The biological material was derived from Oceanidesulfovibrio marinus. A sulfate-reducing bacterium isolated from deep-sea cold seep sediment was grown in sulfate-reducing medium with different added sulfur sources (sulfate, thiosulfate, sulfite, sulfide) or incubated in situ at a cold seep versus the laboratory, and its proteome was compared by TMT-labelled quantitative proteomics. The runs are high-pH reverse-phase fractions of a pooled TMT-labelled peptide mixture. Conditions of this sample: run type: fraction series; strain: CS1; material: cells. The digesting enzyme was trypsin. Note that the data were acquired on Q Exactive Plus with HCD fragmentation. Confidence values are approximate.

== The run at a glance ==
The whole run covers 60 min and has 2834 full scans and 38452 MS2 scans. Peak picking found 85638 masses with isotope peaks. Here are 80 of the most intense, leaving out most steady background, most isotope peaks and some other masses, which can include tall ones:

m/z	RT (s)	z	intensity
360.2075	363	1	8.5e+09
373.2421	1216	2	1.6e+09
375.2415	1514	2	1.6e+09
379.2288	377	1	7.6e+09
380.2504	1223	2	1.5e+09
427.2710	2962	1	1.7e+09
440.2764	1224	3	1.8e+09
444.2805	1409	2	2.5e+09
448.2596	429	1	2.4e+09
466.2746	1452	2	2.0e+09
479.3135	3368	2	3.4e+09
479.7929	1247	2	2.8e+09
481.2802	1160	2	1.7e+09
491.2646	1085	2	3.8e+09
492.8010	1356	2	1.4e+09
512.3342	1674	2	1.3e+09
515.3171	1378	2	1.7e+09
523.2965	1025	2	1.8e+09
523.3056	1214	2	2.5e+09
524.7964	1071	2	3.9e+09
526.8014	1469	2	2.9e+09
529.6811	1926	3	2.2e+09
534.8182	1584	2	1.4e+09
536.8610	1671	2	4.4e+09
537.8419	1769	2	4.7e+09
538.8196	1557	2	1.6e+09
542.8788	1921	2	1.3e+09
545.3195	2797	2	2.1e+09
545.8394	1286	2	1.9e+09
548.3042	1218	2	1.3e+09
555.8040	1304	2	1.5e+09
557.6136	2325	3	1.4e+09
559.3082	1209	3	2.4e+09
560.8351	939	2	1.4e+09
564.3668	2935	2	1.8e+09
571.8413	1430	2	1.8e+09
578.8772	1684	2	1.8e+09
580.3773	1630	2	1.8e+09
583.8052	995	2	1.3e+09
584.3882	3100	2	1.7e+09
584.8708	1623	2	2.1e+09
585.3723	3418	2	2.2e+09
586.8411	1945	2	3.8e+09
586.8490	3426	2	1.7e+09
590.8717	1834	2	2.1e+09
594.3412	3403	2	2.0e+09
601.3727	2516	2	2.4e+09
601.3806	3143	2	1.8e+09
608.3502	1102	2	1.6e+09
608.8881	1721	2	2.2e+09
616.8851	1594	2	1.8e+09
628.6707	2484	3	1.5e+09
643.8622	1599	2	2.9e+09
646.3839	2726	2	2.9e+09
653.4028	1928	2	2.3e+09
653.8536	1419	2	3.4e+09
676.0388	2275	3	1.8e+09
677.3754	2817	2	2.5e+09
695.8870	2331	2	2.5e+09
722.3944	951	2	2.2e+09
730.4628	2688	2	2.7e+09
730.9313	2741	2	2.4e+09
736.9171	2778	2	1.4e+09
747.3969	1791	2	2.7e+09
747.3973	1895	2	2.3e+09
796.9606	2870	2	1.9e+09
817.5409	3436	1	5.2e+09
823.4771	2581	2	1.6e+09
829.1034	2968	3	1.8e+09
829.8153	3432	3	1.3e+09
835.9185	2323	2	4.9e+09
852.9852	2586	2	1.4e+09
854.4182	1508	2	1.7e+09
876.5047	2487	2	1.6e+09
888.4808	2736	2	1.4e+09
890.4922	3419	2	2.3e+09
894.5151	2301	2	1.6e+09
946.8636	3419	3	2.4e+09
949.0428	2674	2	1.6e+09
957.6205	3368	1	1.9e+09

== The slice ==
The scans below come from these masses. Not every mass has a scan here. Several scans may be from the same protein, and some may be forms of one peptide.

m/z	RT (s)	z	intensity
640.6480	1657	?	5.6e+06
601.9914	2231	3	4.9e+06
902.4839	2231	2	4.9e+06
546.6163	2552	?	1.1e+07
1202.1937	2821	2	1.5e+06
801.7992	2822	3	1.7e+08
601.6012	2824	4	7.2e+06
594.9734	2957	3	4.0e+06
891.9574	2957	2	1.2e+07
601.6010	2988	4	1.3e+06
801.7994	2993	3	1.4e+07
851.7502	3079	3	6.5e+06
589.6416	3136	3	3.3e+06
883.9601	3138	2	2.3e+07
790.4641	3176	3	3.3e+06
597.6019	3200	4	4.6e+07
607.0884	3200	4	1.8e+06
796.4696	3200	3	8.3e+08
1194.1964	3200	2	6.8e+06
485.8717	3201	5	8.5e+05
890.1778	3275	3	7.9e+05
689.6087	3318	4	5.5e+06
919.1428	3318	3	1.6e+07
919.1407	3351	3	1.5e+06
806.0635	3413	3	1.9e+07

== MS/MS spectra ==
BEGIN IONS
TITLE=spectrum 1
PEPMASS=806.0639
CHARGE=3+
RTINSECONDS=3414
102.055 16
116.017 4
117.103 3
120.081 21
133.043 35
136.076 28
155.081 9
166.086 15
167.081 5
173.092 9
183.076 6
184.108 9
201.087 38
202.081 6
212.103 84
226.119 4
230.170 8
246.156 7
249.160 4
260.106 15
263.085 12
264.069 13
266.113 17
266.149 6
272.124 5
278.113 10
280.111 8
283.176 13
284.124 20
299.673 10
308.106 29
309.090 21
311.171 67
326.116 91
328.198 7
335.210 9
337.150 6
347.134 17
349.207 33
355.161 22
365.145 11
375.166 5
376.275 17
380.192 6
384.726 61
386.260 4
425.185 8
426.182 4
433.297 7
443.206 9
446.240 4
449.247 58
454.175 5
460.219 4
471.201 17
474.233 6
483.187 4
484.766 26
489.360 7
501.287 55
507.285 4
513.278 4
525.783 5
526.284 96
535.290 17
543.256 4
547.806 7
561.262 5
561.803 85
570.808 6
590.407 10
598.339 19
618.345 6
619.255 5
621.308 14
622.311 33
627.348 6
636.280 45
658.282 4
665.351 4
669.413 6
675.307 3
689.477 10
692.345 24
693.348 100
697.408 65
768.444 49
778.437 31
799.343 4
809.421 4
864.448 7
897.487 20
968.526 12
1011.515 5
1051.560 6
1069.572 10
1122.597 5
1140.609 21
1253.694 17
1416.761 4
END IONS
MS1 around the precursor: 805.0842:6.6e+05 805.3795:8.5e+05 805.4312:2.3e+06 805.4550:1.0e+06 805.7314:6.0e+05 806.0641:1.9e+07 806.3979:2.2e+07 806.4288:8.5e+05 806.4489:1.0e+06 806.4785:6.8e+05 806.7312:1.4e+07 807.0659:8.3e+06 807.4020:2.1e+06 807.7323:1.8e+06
Peak identities: imm E (102.055) | imm F (120.081) | imm C(cam) (133.043) | imm Y (136.076) | y1 (166.086) | intact tag (230.170) | internal AEA (272.124) | y2-H2O (308.106) | internal PNV (311.171) | y2 (326.116) | internal YNS-H2O (347.134) | internal YNS (365.145) | internal YPN (375.166) | b2 (386.260) | y3 (425.185) | internal PNVC(+57.02) (471.201) | internal YPNV (474.233) | b3 (501.287) | b4 (598.339) | y5-NH3 (619.255) | y5 (636.280) | a5 (669.413) | b5 (697.408) | b6 (768.444) | y6 (799.343) | b7 (897.487) | b8 (968.526) | b9-H2O (1051.560) | b9 (1069.572) | b10-H2O (1122.597) | b10 (1140.609) | b11 (1253.694) | b12 (1416.761)
Candidate: (+229.16)-GVDPVAEATAIYNSYPNVC(+57.02)F
Confidence: confident, 99%
Close rivals: n/a

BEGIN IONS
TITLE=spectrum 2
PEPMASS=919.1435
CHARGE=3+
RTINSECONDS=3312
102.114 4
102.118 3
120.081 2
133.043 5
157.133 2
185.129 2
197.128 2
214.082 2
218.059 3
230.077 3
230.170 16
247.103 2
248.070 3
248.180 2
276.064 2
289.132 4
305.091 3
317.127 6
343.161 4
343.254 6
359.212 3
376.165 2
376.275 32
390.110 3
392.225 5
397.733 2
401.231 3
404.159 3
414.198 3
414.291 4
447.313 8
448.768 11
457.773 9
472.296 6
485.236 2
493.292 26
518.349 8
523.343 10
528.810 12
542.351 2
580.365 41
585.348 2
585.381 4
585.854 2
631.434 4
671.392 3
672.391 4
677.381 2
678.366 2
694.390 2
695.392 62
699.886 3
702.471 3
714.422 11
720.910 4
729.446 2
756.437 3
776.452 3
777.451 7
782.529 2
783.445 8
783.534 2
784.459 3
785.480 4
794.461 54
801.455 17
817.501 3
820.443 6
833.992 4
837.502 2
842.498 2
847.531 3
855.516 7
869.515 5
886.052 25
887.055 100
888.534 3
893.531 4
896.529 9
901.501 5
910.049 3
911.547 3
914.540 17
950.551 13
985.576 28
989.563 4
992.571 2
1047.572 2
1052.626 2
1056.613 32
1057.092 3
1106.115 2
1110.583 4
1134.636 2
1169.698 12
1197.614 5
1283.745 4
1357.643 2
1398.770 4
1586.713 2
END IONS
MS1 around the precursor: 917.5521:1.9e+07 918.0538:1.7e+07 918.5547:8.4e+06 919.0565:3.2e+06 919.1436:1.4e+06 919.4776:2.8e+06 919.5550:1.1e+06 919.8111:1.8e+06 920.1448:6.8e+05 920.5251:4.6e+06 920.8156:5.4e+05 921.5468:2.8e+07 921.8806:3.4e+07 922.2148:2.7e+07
Peak identities: imm F (120.081) | imm C(cam) (133.043) | internal IA-CO (157.133) | internal IA (185.129) | internal C(+57.02)G (218.059) | internal ND (230.077) | intact tag (230.170) | internal C(+57.02)S (248.070) | internal DC(+57.02) (276.064) | internal SC(+57.02)G (305.091) | internal C(+57.02)GV (317.127) | internal LND (343.161) | b1 (359.212) | y1 (376.275) | internal NDC(+57.02) (390.110) | y5²⁺ (397.733) | internal SC(+57.02)GV (404.159) | internal ALND (414.198) | b2 (472.296) | y2 (523.343) | y3 (580.365) | b3 (585.381) | y4-H2O (677.381) | y4-NH3 (678.366) | y4 (695.392) | b4 (714.422) | y5-H2O (776.452) | b5-H2O (783.445) | y5 (794.461) | b5 (801.455) | y6 (893.531) | b6-H2O (896.529) | b6 (914.540) | y7 (950.551) | b7 (985.576) | b8 (1056.613) | y8 (1110.583) | b9 (1169.698) | y9 (1197.614) | b10 (1283.745) | y10 (1357.643) | b11 (1398.770) | y12 (1586.713)
Candidate: (+229.16)-EILESIAALNDC(+57.02)SC(+57.02)GVVDGFK(+229.16)
Confidence: confident, 99%
Close rivals: n/a

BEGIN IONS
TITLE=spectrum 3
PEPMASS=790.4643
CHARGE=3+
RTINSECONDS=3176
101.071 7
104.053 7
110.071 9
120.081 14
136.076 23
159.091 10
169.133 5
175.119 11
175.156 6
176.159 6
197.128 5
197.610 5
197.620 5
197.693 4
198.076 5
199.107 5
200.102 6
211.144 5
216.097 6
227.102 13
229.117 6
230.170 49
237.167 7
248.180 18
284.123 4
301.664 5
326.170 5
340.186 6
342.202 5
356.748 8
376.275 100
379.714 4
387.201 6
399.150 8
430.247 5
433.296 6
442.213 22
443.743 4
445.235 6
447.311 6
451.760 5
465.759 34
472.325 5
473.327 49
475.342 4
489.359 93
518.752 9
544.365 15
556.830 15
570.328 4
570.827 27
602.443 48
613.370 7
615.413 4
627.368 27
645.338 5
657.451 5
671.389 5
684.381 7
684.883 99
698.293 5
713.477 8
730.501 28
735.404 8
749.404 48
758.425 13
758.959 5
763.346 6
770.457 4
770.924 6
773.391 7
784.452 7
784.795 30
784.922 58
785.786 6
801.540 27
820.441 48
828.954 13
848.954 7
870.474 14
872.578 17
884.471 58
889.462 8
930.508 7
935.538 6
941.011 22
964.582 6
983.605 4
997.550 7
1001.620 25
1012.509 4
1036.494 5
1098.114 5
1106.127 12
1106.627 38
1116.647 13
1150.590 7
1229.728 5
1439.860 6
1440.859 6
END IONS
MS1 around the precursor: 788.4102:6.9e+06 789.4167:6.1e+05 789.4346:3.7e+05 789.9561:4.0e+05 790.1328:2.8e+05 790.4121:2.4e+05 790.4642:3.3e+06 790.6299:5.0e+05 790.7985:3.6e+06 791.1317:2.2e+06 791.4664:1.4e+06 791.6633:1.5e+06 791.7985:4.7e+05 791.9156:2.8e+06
Peak identities: imm Q (101.071) | imm M (104.053) | internal AQ (200.102) | internal PI (211.144) | internal LD (229.117) | intact tag (230.170) | internal ILD (342.202) | y1 (376.275) | b2 (442.213) | b4²⁺ (465.759) | y2 (489.359) | b6²⁺ (570.827) | y3 (602.443) | b7²⁺ (627.368) | b8²⁺ (684.883) | y4-NH3 (713.477) | y4 (730.501) | b9²⁺ (749.404) | parent-H2O³⁺ (784.452) | b10²⁺ (784.922) | y5 (801.540) | b11²⁺ (820.441) | y6 (872.578) | b12²⁺ (884.471) | b4 (930.508) | b13²⁺ (941.011) | y13²⁺ (964.582) | y7-H2O (983.605) | b14²⁺ (997.550) | y7 (1001.620) | y8 (1116.647) | y9 (1229.728) | y11 (1439.860) | y11 M+1 (1440.859)
Candidate: (+229.16)-D(-18.01)DMK(+229.16)PILDEAAQIIK(+229.16)
Confidence: possible, 45%
Close rivals: (+229.16)-DD(-18.01)MK(+229.16)PILDEAAQIIK(+229.16) - possible, 45%
The fragments leave the site open.

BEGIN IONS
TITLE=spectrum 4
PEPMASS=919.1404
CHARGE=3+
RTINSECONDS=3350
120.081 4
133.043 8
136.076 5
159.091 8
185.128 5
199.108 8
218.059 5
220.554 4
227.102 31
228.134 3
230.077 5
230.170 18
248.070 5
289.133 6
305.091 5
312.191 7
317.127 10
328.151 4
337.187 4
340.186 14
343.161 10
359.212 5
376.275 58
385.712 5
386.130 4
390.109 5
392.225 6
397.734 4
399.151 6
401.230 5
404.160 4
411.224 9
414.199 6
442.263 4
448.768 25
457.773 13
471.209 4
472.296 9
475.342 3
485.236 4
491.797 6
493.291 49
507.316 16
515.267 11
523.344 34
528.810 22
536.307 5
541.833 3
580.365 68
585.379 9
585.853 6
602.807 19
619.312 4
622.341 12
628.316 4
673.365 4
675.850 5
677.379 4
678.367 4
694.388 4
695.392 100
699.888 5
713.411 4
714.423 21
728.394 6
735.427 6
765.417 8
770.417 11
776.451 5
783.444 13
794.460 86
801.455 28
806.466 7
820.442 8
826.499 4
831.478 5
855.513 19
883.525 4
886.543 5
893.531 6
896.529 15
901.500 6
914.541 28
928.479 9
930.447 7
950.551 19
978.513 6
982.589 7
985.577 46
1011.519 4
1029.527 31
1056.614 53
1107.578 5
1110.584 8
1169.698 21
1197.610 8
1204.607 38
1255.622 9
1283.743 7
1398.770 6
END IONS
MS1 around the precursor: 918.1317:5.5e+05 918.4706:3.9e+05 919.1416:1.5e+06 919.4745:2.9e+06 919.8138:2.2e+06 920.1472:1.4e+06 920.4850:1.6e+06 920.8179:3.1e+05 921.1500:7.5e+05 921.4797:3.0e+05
The same precursor as scan 2. Recurring here: scan 2's y3, y4, y5, y5²⁺, y6, y7, y8 and y9.
Peak identities: imm F (120.081) | imm C(cam) (133.043) | internal IA (185.128) | internal C(+57.02)G (218.059) | internal LN (228.134) | internal ND (230.077) | intact tag (230.170) | internal C(+57.02)S (248.070) | internal SC(+57.02)G (305.091) | internal C(+57.02)GV (317.127) | internal LND (343.161) | b1 (359.212) | y1 (376.275) | internal NDC(+57.02) (390.109) | y5²⁺ (397.734) | internal SC(+57.02)GV (404.160) | internal ALND (414.199) | b2 (472.296) | y2 (523.344) | y3 (580.365) | b3 (585.379) | y4-H2O (677.379) | y4-NH3 (678.367) | y4 (695.392) | b4 (714.423) | y5-H2O (776.451) | b5-H2O (783.444) | y5 (794.460) | b5 (801.455) | a6 (886.543) | y6 (893.531) | b6-H2O (896.529) | b6 (914.541) | y7 (950.551) | b7 (985.577) | b8 (1056.614) | y8 (1110.584) | b9 (1169.698) | y9 (1197.610) | b10 (1283.743) | b11 (1398.770)
Candidate: (+229.16)-EILESIAALNDC(+57.02)SC(+57.02)GVVDGFK(+229.16)
Confidence: confident, 99%
Close rivals: n/a

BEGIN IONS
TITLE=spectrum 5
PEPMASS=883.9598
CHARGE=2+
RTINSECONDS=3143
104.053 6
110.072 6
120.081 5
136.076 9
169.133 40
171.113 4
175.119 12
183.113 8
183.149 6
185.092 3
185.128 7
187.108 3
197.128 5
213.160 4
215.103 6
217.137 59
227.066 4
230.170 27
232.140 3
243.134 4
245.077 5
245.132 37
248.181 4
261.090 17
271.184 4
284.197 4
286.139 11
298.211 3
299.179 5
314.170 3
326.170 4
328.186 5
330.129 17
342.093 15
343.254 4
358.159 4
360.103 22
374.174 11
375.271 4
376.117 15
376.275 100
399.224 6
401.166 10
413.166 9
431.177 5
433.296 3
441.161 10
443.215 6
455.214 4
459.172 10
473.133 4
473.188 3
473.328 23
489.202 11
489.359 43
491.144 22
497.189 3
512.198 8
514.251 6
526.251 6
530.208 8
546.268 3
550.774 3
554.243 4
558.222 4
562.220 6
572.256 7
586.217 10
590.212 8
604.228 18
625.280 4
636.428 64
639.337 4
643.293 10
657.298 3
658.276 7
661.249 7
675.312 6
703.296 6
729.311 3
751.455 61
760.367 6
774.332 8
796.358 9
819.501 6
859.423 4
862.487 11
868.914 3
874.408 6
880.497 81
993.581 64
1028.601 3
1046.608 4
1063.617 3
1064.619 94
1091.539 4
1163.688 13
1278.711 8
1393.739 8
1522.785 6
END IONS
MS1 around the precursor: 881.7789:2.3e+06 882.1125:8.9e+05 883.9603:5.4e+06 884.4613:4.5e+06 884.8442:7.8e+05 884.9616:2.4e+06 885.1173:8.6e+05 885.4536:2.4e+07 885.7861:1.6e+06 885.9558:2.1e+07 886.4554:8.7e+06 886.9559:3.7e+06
Peak identities: imm M (104.053) | imm F (120.081) | internal VA (171.113) | internal AL (185.128) | internal DV-CO (187.108) | internal DV (215.103) | a2 (217.137) | internal ED-H2O (227.066) | intact tag (230.170) | internal LE (243.134) | internal ED (245.077) | b2 (245.132) | internal ME (261.090) | internal VAL (284.197) | internal DVA (286.139) | internal ALE (314.170) | internal DDV (330.129) | internal EDD-H2O (342.093) | internal LED (358.159) | internal EDD (360.103) | b3 (374.174) | internal MED (376.117) | y1 (376.275) | internal DVAL (399.224) | internal DDVA (401.166) | internal EDDV (459.172) | b4 (489.202) | y2 (489.359) | internal MEDD (491.144) | b5-H2O (586.217) | b5 (604.228) | y3 (636.428) | b6 (703.296) | y4 (751.455) | b7 (774.332) | y5-H2O (862.487) | y5 (880.497) | y6 (993.581) | y7-H2O (1046.608) | y7 (1064.619) | y8 (1163.688) | y9 (1278.711) | y10 (1393.739) | y11 (1522.785)
Candidate: LMEDDVALEDFLK(+229.16)
Confidence: confident, 99%
Close rivals: n/a

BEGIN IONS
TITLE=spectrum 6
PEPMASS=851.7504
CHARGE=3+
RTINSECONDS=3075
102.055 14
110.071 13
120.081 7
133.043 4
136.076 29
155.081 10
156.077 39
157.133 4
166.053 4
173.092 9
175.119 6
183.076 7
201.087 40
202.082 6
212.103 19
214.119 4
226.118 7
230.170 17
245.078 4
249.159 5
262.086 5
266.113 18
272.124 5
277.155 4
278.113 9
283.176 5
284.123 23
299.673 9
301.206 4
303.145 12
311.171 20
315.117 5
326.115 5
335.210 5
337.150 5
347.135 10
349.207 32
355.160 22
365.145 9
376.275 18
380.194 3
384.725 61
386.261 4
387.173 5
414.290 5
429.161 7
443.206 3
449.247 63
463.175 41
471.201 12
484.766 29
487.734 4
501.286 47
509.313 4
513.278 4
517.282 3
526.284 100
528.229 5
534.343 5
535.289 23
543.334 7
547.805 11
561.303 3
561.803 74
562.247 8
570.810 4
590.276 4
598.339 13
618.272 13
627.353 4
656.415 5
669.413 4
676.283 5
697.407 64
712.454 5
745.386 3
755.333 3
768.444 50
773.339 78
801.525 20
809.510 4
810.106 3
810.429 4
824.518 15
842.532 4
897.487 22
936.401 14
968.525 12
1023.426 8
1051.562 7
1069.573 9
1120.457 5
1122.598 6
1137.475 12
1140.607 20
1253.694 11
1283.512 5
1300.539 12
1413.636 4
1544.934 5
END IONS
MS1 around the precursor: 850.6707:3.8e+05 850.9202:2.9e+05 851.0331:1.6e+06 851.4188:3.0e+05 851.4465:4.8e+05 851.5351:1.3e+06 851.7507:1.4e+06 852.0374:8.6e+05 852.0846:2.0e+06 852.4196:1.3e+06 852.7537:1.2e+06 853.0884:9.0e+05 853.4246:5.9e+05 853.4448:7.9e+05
Against scan 1, the neutral mass is about 137.06 Da heavier. Recurring here: scan 1's b4, b5, b6, b7, b8, b9, b10 and b11. Shifted by that mass: scan 1's y1 to 303.145 (y2 here), y2 to 463.175 (y3 here), y3 to 562.247 (y4 here), y5 to 773.339 (y6 here), y6 to 936.401 (y7 here).
Peak identities: imm E (102.055) | imm H (110.071) | imm F (120.081) | imm C(cam) (133.043) | imm Y (136.076) | y1 (156.077) | intact tag (230.170) | internal AEA (272.124) | y2 (303.145) | internal PNV (311.171) | internal YNS-H2O (347.135) | internal YNS (365.145) | b2 (386.261) | y6²⁺ (387.173) | y3 (463.175) | internal PNVC(+57.02) (471.201) | b3 (501.286) | y4 (562.247) | b4 (598.339) | internal PNVC(+57.02)F (618.272) | a5 (669.413) | y5 (676.283) | b5 (697.407) | b6 (768.444) | y6 (773.339) | b7 (897.487) | y7 (936.401) | b8 (968.525) | y8 (1023.426) | b9-H2O (1051.562) | b9 (1069.573) | y9-NH3 (1120.457) | b10-H2O (1122.598) | y9 (1137.475) | b10 (1140.607) | b11 (1253.694) | y10-NH3 (1283.512) | y10 (1300.539) | y11 (1413.636)
Candidate: (+229.16)-GVDPVAEATAIYNSYPNVC(+57.02)FH
Confidence: confident, 99%
Close rivals: n/a

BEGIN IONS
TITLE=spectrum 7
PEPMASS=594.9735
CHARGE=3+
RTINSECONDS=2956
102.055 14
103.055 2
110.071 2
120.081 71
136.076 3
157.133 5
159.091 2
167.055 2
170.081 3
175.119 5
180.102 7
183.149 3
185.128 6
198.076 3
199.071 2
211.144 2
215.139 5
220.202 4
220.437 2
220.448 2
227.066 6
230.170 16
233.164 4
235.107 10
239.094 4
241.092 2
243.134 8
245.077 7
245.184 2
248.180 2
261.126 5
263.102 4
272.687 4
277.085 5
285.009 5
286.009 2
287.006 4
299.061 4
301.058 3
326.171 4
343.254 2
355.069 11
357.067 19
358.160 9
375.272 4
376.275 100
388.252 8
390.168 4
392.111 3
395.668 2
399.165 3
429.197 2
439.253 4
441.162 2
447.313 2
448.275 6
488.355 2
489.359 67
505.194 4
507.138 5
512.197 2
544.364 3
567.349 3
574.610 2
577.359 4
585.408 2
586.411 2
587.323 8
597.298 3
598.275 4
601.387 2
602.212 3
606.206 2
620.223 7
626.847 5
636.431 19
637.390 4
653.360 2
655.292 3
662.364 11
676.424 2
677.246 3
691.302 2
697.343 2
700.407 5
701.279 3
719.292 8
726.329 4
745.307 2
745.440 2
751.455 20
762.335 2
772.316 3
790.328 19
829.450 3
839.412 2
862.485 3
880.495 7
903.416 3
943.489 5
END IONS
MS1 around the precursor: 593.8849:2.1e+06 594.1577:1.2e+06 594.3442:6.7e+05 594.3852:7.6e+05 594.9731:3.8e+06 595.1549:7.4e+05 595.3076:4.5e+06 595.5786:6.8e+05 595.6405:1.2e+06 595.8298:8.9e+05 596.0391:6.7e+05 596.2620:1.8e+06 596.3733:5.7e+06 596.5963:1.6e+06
Relative to scan 5, the neutral mass is about 15.99 Da heavier. The peaks in common include that scan's y1, y2, y3, y4 and y5. Shifted by that mass: that scan's b2 to 261.126, b3 to 390.168, b4 to 505.194, b5 to 620.223, b6 to 719.292.
Peak identities: imm E (102.055) | imm F (120.081) | internal AL-CO (157.133) | internal AL (185.128) | internal LE-CO (215.139) | internal ED-H2O (227.066) | intact tag (230.170) | internal DF-CO (235.107) | internal LE (243.134) | internal ED (245.077) | y2²⁺ (245.184) | b2 (261.126) | internal DF (263.102) | internal M(+15.99)E (277.085) | b3-CH4SO (326.171) | internal LED (358.160) | y1 (376.275) | b3 (390.168) | internal M(+15.99)ED (392.111) | internal ALED (429.197) | y2 (489.359) | b4 (505.194) | internal M(+15.99)EDD (507.138) | b5-H2O (602.212) | b5 (620.223) | y3 (636.431) | b6-CH4SO (655.292) | b6-H2O (701.279) | b6 (719.292) | b7-CH4SO (726.329) | y4 (751.455) | a7 (762.335) | b7-H2O (772.316) | b7 (790.328) | b8-CH4SO (839.412) | y5-H2O (862.485) | y5 (880.495) | b8 (903.416)
Candidate: LM(+15.99)EDDVALEDFLK(+229.16)
Confidence: confident, 99%
Close rivals: n/a

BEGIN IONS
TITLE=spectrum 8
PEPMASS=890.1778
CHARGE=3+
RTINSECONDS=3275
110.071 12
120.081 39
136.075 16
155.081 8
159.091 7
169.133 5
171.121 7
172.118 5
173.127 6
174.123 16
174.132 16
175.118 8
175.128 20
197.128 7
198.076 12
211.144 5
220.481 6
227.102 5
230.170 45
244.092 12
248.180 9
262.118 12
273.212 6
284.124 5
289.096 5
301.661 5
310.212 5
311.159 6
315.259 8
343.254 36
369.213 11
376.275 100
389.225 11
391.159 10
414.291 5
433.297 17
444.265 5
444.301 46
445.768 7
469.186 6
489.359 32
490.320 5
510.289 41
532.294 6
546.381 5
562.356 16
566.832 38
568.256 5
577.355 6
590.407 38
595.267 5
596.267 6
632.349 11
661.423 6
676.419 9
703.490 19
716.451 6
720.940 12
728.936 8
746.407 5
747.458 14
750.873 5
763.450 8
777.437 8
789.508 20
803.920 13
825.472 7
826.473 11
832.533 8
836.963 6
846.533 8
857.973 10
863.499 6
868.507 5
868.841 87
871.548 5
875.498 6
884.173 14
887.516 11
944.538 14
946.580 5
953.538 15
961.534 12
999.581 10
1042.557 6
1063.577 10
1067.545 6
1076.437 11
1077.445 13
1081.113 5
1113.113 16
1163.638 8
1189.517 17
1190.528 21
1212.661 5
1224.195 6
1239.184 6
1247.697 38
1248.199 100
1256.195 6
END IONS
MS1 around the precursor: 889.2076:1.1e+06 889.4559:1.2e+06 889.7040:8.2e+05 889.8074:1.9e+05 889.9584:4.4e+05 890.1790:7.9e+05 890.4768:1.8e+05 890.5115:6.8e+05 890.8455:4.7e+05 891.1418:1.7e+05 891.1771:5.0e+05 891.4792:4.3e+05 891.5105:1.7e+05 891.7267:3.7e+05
Peak identities: intact tag (230.170) | internal PVL (310.212) | a1 (315.259) | b1 (343.254) | y1 (376.275) | y2 (433.297) | b2 (444.301) | y11²⁺ (720.940) | y5 (747.458) | parent-CH4SO³⁺ (868.841) | parent-H2O³⁺ (884.173) | b16²⁺ (961.534) | y19-CH4SO²⁺ (1081.113) | y19²⁺ (1113.113) | y20²⁺ (1163.638)
Candidate: (+229.16)-LTPM(+15.99)GPGISELRPVLDNLSGK(+229.16)
Confidence: unlikely, 30%
Close rivals: n/a

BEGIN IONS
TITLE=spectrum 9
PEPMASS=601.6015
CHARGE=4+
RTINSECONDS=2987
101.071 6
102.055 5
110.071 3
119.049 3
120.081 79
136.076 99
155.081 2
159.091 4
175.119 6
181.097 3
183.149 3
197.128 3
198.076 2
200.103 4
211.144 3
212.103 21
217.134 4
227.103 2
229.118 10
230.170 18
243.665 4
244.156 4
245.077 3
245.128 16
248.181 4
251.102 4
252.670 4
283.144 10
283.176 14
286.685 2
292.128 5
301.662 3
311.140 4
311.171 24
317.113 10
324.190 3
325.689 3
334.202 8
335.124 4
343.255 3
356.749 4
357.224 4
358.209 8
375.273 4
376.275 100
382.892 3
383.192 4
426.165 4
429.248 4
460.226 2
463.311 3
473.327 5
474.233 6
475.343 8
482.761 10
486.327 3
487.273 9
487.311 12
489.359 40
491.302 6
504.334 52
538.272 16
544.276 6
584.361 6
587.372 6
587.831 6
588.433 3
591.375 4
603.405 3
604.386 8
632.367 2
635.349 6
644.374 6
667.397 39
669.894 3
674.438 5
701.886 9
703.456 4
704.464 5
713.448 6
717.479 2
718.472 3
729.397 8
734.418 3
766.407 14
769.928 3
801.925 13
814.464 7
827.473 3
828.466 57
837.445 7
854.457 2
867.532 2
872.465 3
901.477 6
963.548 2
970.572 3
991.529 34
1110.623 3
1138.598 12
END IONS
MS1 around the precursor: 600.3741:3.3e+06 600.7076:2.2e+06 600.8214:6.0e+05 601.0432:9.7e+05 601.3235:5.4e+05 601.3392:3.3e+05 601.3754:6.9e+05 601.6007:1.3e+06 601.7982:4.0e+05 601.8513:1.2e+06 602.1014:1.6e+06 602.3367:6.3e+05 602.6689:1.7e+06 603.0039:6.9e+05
Peak identities: imm Q (101.071) | imm E (102.055) | intact tag (230.170) | y1 (376.275) | b2 (460.226) | b4²⁺ (482.761) | y2 (489.359) | b6²⁺ (587.831) | b7²⁺ (644.374) | b8²⁺ (701.886) | b9²⁺ (766.407) | b10²⁺ (801.925) | b11²⁺ (837.445) | b12²⁺ (901.477)
Candidate: (+229.16)-DDM(+15.99)K(+229.16)PILDEAAQIIK(+229.16)
Confidence: confident, 99%
Close rivals: n/a
Probably mixed in: (+229.16)-QEILDYFYQK(+229.16) (3+), giving b2 (487.273) | y2 (504.334) | y3 (667.397) | y4 (814.464) | b5 (828.466) | b6 (991.529) | b7 (1138.598)

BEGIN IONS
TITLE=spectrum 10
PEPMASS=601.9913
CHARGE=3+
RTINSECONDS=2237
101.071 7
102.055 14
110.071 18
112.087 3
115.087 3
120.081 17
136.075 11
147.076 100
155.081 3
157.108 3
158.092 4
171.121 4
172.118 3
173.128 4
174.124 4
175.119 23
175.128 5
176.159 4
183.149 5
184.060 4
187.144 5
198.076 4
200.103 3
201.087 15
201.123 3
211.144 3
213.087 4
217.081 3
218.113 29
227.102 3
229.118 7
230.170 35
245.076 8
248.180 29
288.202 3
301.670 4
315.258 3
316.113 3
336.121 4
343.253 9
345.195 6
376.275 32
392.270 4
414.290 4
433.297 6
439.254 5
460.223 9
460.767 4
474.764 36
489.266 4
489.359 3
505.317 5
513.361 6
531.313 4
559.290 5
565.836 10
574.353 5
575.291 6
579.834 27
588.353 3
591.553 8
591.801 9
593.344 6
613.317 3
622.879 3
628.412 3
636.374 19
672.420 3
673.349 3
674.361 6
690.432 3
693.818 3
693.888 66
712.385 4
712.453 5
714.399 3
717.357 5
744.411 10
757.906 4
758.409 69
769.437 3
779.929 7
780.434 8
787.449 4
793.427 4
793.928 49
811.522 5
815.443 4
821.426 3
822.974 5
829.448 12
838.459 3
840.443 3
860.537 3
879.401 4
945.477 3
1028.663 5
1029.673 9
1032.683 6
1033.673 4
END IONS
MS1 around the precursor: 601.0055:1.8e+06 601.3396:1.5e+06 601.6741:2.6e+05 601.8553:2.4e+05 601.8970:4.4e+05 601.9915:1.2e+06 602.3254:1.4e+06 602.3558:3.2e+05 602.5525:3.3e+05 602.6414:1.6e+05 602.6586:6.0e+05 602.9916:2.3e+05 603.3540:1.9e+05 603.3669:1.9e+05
Peak identities: imm Q (101.071) | imm E (102.055) | y1 (147.076) | internal PI-CO (183.149) | y2-H2O (200.103) | y2-NH3 (201.087) | internal LD-CO (201.123) | internal PI (211.144) | internal DE-CO (217.081) | y2 (218.113) | internal LD (229.118) | intact tag (230.170) | internal DE (245.076) | internal DEA (316.113) | b1 (345.195) | internal PILD (439.254) | b2 (460.223) | b4²⁺ (474.764) | b6²⁺ (579.834) | b7²⁺ (636.374) | b8²⁺ (693.888) | b9²⁺ (758.409) | b10²⁺ (793.928) | b11²⁺ (829.448)
Candidate: (+229.16)-DDMK(+229.16)PILDEAAQ
Confidence: confident, 99%
Close rivals: n/a

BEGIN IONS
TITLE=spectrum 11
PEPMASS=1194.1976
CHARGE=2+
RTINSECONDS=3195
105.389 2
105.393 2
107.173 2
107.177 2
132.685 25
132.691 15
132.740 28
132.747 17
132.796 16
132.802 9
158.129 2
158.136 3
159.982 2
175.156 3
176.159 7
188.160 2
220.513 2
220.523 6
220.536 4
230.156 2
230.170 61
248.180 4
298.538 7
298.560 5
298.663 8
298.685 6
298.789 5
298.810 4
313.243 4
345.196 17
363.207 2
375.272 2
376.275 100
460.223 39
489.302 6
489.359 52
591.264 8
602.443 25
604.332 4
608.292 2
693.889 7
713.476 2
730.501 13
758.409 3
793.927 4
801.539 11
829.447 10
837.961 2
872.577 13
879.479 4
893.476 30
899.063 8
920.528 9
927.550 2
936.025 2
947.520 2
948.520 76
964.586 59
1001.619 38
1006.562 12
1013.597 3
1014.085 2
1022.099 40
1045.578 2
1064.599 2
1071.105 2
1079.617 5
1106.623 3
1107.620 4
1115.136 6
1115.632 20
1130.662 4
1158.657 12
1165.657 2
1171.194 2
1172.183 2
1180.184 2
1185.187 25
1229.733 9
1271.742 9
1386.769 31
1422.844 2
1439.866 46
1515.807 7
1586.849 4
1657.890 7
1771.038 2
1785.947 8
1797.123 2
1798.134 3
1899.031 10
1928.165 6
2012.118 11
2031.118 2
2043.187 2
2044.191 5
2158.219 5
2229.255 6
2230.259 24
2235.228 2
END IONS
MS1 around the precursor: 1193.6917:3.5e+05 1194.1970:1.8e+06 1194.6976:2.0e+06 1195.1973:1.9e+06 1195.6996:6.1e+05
Against scan 9, the neutral mass is about 16.00 Da lighter. The peaks in common include that scan's b2, y1 and y2. Moved by the same mass, divided by the ion's charge: scan 9's b8²⁺ to 693.889, b9²⁺ to 758.409, b10²⁺ to 793.927, b11²⁺ to 829.447, b12²⁺ to 893.476.
Peak identities: intact tag (230.170) | b1 (345.196) | y1 (376.275) | b2 (460.223) | internal MK(+229.16) (489.302) | y2 (489.359) | b3 (591.264) | y3 (602.443) | internal DMK(+229.16) (604.332) | b8²⁺ (693.889) | y4-NH3 (713.476) | y4 (730.501) | b9²⁺ (758.409) | b10²⁺ (793.927) | y5 (801.539) | b11²⁺ (829.447) | y6 (872.577) | b12²⁺ (893.476) | y12²⁺ (899.063) | a4 (920.528) | b4 (948.520) | y13²⁺ (964.586) | y7 (1001.619) | b14²⁺ (1006.562) | y14²⁺ (1022.099) | b5 (1045.578) | a6 (1130.662) | b6 (1158.657) | parent-H2O²⁺ (1185.187) | y9 (1229.733) | b7 (1271.742) | b8 (1386.769) | y11-NH3 (1422.844) | y11 (1439.866) | b9 (1515.807) | b10 (1586.849) | b11 (1657.890) | b12 (1785.947) | y12 (1797.123) | y12 M+1 (1798.134) | b13 (1899.031) | y13 (1928.165) | b14 (2012.118) | y14 (2043.187) | y14 M+1 (2044.191)
Candidate: (+229.16)-DDMK(+229.16)PILDEAAQIIK(+229.16)
Confidence: confident, 99%
Close rivals: n/a

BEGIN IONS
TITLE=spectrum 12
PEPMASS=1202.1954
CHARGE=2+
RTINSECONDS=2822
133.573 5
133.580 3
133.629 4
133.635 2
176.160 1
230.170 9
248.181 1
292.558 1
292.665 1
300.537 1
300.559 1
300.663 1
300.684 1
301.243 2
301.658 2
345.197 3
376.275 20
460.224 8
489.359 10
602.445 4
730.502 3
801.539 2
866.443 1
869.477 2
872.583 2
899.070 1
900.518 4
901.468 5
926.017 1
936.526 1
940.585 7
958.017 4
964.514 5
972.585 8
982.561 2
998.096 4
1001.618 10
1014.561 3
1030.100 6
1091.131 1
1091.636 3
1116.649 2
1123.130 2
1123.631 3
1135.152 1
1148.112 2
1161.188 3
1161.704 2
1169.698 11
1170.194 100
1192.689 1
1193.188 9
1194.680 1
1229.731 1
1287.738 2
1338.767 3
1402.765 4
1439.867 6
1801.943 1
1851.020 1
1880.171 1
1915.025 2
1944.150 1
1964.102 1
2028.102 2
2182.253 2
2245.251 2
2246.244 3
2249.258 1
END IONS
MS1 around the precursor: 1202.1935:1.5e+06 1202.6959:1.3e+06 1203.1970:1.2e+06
Same neutral mass as scan 9, at another charge, but 3 min earlier. Recurring here: that scan's b2, b12²⁺, y1 and y2.
Peak identities: intact tag (230.170) | b1 (345.197) | y1 (376.275) | b2 (460.224) | y2 (489.359) | y3 (602.445) | y4 (730.502) | y5 (801.539) | y6 (872.583) | y12²⁺ (899.070) | b4-CH4SO (900.518) | b12²⁺ (901.468) | a4 (936.526) | y13-CH4SO²⁺ (940.585) | b13²⁺ (958.017) | b4 (964.514) | y13²⁺ (972.585) | y14-CH4SO²⁺ (998.096) | y7 (1001.618) | b14²⁺ (1014.561) | y14²⁺ (1030.100) | y8 (1116.649) | parent-CH4SO²⁺ (1170.194) | parent-H2O²⁺ (1193.188) | y9 (1229.731) | b7 (1287.738) | b8-CH4SO (1338.767) | b8 (1402.765) | y11 (1439.867) | b12 (1801.943) | b13-CH4SO (1851.020) | y13-CH4SO (1880.171) | b13 (1915.025) | y13 (1944.150) | b14-CH4SO (1964.102) | b14 (2028.102)
Candidate: (+229.16)-DDM(+15.99)K(+229.16)PILDEAAQIIK(+229.16)
Confidence: confident, 99%
Close rivals: n/a

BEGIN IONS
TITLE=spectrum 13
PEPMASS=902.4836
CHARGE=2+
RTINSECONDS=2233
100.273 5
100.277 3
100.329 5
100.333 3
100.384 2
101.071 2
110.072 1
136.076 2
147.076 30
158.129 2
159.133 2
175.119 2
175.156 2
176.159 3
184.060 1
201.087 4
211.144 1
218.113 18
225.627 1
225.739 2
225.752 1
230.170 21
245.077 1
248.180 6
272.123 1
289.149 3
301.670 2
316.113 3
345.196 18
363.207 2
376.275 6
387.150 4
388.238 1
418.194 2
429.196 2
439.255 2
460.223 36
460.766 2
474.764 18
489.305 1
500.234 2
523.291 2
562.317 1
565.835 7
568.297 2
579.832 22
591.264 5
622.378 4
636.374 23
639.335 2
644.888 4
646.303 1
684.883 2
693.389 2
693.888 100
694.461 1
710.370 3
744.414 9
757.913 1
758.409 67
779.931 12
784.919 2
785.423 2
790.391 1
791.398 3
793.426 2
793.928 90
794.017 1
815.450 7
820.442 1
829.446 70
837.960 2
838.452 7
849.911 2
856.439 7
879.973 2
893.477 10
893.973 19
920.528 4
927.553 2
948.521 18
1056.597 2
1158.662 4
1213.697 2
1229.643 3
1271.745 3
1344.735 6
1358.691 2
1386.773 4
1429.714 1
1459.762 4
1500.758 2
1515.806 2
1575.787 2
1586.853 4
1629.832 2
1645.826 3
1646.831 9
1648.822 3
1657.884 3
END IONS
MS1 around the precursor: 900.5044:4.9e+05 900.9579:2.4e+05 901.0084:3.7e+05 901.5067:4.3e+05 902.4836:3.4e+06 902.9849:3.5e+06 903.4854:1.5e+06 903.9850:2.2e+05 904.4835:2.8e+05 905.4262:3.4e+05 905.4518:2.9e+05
The same neutral mass as scan 10, at another charge and at about the same time. Shared peaks include that scan's b6²⁺, b7²⁺, b8²⁺, b9²⁺, b10²⁺, b11²⁺, y1 and y2.
Peak identities: imm Q (101.071) | y1 (147.076) | y2-NH3 (201.087) | internal PI (211.144) | y2 (218.113) | intact tag (230.170) | internal DE (245.077) | y3-NH3 (272.123) | y3 (289.149) | internal DEA (316.113) | b1 (345.196) | internal DEAA (387.150) | y4 (418.194) | internal LDEA (429.196) | internal PILD (439.255) | b2 (460.223) | internal MK(+229.16) (489.305) | internal PILDE (568.297) | b6²⁺ (579.832) | b3 (591.264) | b7²⁺ (636.374) | internal PILDEA (639.335) | y6 (646.303) | b8-H2O²⁺ (684.883) | b8²⁺ (693.888) | b9²⁺ (758.409) | b10-H2O²⁺ (784.919) | b10-H2O²⁺ M+1 (785.423) | b10²⁺ (793.928) | b11-H2O²⁺ (820.442) | b11²⁺ (829.446) | y8 (856.439) | parent-H2O²⁺ (893.477) | parent-NH3²⁺ (893.973) | a4 (920.528) | b4 (948.521) | b6 (1158.662) | y9 (1213.697) | b7 (1271.745) | y10 (1344.735) | b8 (1386.773) | y11 (1459.762) | b9 (1515.806) | b10 (1586.853) | b11 (1657.884)
Candidate: (+229.16)-DDMK(+229.16)PILDEAAQ
Confidence: confident, 99%
Close rivals: n/a

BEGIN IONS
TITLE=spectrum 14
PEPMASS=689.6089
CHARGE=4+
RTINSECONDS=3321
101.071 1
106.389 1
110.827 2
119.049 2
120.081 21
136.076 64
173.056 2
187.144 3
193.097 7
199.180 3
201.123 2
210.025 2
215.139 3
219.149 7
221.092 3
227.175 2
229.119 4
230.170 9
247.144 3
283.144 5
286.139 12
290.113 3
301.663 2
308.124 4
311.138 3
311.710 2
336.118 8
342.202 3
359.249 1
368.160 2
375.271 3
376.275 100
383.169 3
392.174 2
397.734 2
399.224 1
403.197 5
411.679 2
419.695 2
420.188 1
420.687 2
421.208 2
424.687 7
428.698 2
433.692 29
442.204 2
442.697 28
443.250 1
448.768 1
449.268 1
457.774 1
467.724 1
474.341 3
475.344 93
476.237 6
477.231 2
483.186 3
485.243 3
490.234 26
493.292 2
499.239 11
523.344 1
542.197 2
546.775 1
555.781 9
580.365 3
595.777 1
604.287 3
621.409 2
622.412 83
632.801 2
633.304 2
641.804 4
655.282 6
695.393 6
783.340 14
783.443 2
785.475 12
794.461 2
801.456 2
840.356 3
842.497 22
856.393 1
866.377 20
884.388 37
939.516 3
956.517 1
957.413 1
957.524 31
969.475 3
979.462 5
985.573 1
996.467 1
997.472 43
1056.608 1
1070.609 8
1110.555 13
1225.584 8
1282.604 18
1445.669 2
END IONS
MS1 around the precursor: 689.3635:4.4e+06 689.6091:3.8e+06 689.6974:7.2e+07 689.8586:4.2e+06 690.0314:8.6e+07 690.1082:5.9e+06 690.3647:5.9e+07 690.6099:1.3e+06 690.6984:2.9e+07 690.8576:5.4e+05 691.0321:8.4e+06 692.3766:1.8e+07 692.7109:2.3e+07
Same neutral mass as scan 2, at another charge and at about the same time. The peaks in common include scan 2's b7, b8, y1, y2, y3, y4, y5 and y5²⁺.
Peak identities: imm F (120.081) | intact tag (230.170) | y1-NH3 (359.249) | y1 (376.275) | y5²⁺ (397.734) | y2 (523.344) | y3 (580.365) | y4 (695.393) | b5-H2O (783.443) | y5 (794.461) | b5 (801.456) | y16-NH3²⁺ (969.475) | b7 (985.573) | b8 (1056.608)
Candidate: (+229.16)-EILESIAALNDC(+57.02)SC(+57.02)GVVDGFK(+229.16)
Confidence: probable, 90%
Close rivals: n/a

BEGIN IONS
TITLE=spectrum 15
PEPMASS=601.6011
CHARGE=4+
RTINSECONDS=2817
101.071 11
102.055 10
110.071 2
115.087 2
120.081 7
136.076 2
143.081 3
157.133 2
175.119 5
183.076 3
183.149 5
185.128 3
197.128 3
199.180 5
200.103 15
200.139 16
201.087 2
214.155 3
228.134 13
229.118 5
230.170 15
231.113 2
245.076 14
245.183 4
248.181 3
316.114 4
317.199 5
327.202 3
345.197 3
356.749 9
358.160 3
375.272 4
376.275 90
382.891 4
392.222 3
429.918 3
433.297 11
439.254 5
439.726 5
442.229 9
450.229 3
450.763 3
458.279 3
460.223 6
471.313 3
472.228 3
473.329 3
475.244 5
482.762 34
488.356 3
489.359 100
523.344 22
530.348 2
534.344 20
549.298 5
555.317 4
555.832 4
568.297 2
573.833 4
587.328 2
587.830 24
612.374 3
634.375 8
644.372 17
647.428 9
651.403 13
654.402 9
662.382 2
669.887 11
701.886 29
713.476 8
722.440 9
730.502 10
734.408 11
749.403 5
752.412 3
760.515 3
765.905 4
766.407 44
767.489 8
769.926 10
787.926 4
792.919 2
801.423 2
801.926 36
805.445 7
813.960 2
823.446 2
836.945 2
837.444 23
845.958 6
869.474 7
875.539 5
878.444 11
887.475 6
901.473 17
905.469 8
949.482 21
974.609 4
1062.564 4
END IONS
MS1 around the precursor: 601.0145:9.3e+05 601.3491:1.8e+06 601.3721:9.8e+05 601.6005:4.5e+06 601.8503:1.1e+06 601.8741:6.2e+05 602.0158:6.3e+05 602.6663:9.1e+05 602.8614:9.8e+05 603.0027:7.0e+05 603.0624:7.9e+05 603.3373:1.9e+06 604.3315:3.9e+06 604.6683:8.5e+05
Same neutral mass as scan 12, at another charge and at about the same time. Shared peaks include scan 12's b1, b2, b12²⁺, y1, y2 and y4.
Peak identities: imm Q (101.071) | imm E (102.055) | internal AA-CO (115.087) | internal AA (143.081) | internal EA-H2O (183.076) | internal AQ (200.103) | internal EA (201.087) | internal LD (229.118) | intact tag (230.170) | internal DE (245.076) | y2²⁺ (245.183) | internal DEA (316.114) | a1 (317.199) | b1 (345.197) | internal LDE (358.160) | y1 (376.275) | internal PILD (439.254) | b2 (460.223) | b4²⁺ (482.762) | y2 (489.359) | internal PILDE (568.297) | b6²⁺ (587.830) | b7²⁺ (644.372) | b8²⁺ (701.886) | y4-NH3 (713.476) | y4 (730.502) | b9²⁺ (766.407) | b10-H2O²⁺ (792.919) | b10²⁺ (801.926) | b11²⁺ (837.444) | b12²⁺ (901.473)
Candidate: (+229.16)-DDM(+15.99)K(+229.16)PILDEAAQIIK(+229.16)
Confidence: confident, 99%
Close rivals: n/a

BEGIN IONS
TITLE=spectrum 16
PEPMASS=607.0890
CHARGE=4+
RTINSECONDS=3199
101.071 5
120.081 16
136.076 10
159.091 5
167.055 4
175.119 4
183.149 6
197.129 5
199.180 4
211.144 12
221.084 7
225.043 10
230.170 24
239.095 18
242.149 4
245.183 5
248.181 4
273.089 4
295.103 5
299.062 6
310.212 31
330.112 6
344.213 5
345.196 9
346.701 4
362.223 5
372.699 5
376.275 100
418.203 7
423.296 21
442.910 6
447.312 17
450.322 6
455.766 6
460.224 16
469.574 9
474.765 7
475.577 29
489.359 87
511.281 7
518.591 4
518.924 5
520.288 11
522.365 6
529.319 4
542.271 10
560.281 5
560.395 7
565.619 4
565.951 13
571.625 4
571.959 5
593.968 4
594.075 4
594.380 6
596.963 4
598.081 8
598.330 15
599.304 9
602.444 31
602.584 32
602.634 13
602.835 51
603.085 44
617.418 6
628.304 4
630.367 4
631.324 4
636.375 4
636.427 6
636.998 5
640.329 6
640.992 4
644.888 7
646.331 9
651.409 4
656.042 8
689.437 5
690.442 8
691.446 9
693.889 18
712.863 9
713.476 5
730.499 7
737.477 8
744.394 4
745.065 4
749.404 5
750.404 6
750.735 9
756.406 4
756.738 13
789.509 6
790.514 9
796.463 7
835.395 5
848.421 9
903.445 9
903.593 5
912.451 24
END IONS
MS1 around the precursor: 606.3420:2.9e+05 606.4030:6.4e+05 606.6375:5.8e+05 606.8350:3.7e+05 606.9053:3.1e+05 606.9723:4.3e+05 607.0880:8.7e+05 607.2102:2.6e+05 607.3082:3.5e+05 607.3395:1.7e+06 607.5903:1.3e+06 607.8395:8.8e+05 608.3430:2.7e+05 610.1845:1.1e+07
Compared with scan 11, this peptide measures about 37.95 Da heavier. Recurring here: scan 11's b1, b2, b8²⁺, y1, y2, y3 and y4. Shifted by that mass, divided by the ion's charge: scan 11's b11²⁺ to 848.421, b12²⁺ to 912.451.
Peak identities: imm Q (101.071) | internal PI-CO (183.149) | internal PI (211.144) | intact tag (230.170) | internal QI (242.149) | y2²⁺ (245.183) | b1 (345.196) | y1 (376.275) | b2 (460.224) | b4²⁺ (474.765) | y2 (489.359) | y7-H2O²⁺ (511.281) | y7²⁺ (520.288) | y3 (602.444) | parent-H2O⁴⁺ (602.584) | parent-NH3⁴⁺ (602.835) | parent-NH3⁴⁺ M+1 (603.085) | b7²⁺ (636.375) | y13³⁺ (656.042) | b8²⁺ (693.889) | y4-NH3 (713.476) | y4 (730.499) | b11²⁺ (848.421) | b12-H2O²⁺ (903.445) | b12²⁺ (912.451)
Candidate: (+229.16)-DDMK(+229.16)PILDEAAQIIK(+229.16) with a calcium ion in place of two protons (+37.947 Da); the site is not settled
Confidence: probable, 90%
Close rivals: n/a

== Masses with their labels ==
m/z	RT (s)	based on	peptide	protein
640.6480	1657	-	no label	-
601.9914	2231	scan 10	(+229.16)-DDMK(+229.16)PILDEAAQ	OmpA-like domain-containing protein (A0A6P1ZG84)
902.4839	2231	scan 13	(+229.16)-DDMK(+229.16)PILDEAAQ	OmpA-like domain-containing protein (A0A6P1ZG84)
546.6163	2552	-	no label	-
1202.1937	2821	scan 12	(+229.16)-DDM(+15.99)K(+229.16)PILDEAAQIIK(+229.16)	OmpA-like domain-containing protein (A0A6P1ZG84)
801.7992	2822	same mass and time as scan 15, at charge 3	(+229.16)-DDM(+15.99)K(+229.16)PILDEAAQIIK(+229.16)	OmpA-like domain-containing protein (A0A6P1ZG84)
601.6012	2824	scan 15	(+229.16)-DDM(+15.99)K(+229.16)PILDEAAQIIK(+229.16)	OmpA-like domain-containing protein (A0A6P1ZG84)
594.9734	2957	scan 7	LM(+15.99)EDDVALEDFLK(+229.16)	OmpA-like domain-containing protein (A0A6P1ZG84)
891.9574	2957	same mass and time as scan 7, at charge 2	LM(+15.99)EDDVALEDFLK(+229.16)	OmpA-like domain-containing protein (A0A6P1ZG84)
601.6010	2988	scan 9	(+229.16)-DDM(+15.99)K(+229.16)PILDEAAQIIK(+229.16)	OmpA-like domain-containing protein (A0A6P1ZG84)
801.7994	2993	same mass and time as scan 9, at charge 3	(+229.16)-DDM(+15.99)K(+229.16)PILDEAAQIIK(+229.16)	OmpA-like domain-containing protein (A0A6P1ZG84)
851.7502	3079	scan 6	(+229.16)-GVDPVAEATAIYNSYPNVC(+57.02)FH	OmpA-like domain-containing protein (A0A6P1ZG84)
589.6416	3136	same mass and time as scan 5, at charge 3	LMEDDVALEDFLK(+229.16)	OmpA-like domain-containing protein (A0A6P1ZG84)
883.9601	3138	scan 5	LMEDDVALEDFLK(+229.16)	OmpA-like domain-containing protein (A0A6P1ZG84)
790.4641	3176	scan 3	(+229.16)-D(-18.01)DMK(+229.16)PILDEAAQIIK(+229.16) (site uncertain)	OmpA-like domain-containing protein (A0A6P1ZG84)
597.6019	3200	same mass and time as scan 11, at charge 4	(+229.16)-DDMK(+229.16)PILDEAAQIIK(+229.16)	OmpA-like domain-containing protein (A0A6P1ZG84)
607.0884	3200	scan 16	(+229.16)-DDMK(+229.16)PILDEAAQIIK(+229.16) + a calcium ion in place of two protons (+37.947 Da) (site open)	OmpA-like domain-containing protein (A0A6P1ZG84)
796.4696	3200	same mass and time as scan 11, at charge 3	(+229.16)-DDMK(+229.16)PILDEAAQIIK(+229.16)	OmpA-like domain-containing protein (A0A6P1ZG84)
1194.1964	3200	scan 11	(+229.16)-DDMK(+229.16)PILDEAAQIIK(+229.16)	OmpA-like domain-containing protein (A0A6P1ZG84)
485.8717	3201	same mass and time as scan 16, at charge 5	(+229.16)-DDMK(+229.16)PILDEAAQIIK(+229.16), carrying a calcium ion in place of two protons (+37.947 Da) at an undetermined site	OmpA-like domain-containing protein (A0A6P1ZG84)
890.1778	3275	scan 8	(+229.16)-LTPM(+15.99)GPGISELRPVLDNLSGK(+229.16) (only a guess)	OmpA-like domain-containing protein (A0A6P1ZG84), if the peptide is right
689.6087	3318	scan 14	(+229.16)-EILESIAALNDC(+57.02)SC(+57.02)GVVDGFK(+229.16)	OmpA-like domain-containing protein (A0A6P1ZG84)
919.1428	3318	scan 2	(+229.16)-EILESIAALNDC(+57.02)SC(+57.02)GVVDGFK(+229.16)	OmpA-like domain-containing protein (A0A6P1ZG84)
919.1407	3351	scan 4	(+229.16)-EILESIAALNDC(+57.02)SC(+57.02)GVVDGFK(+229.16)	OmpA-like domain-containing protein (A0A6P1ZG84)
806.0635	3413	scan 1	(+229.16)-GVDPVAEATAIYNSYPNVC(+57.02)F	OmpA-like domain-containing protein (A0A6P1ZG84)

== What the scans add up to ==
- Scans 1, 2, 3, 4, 5, 6, 7, 9, 10, 11, 12, 13, 14, 15 and 16: 6 peptides of OmpA-like domain-containing protein (DQK91_12675, A0A6P1ZG84). These scans cover residues 152-172, 184-217 and 248-262 of its 340 residues. Scan 8 may belong here too.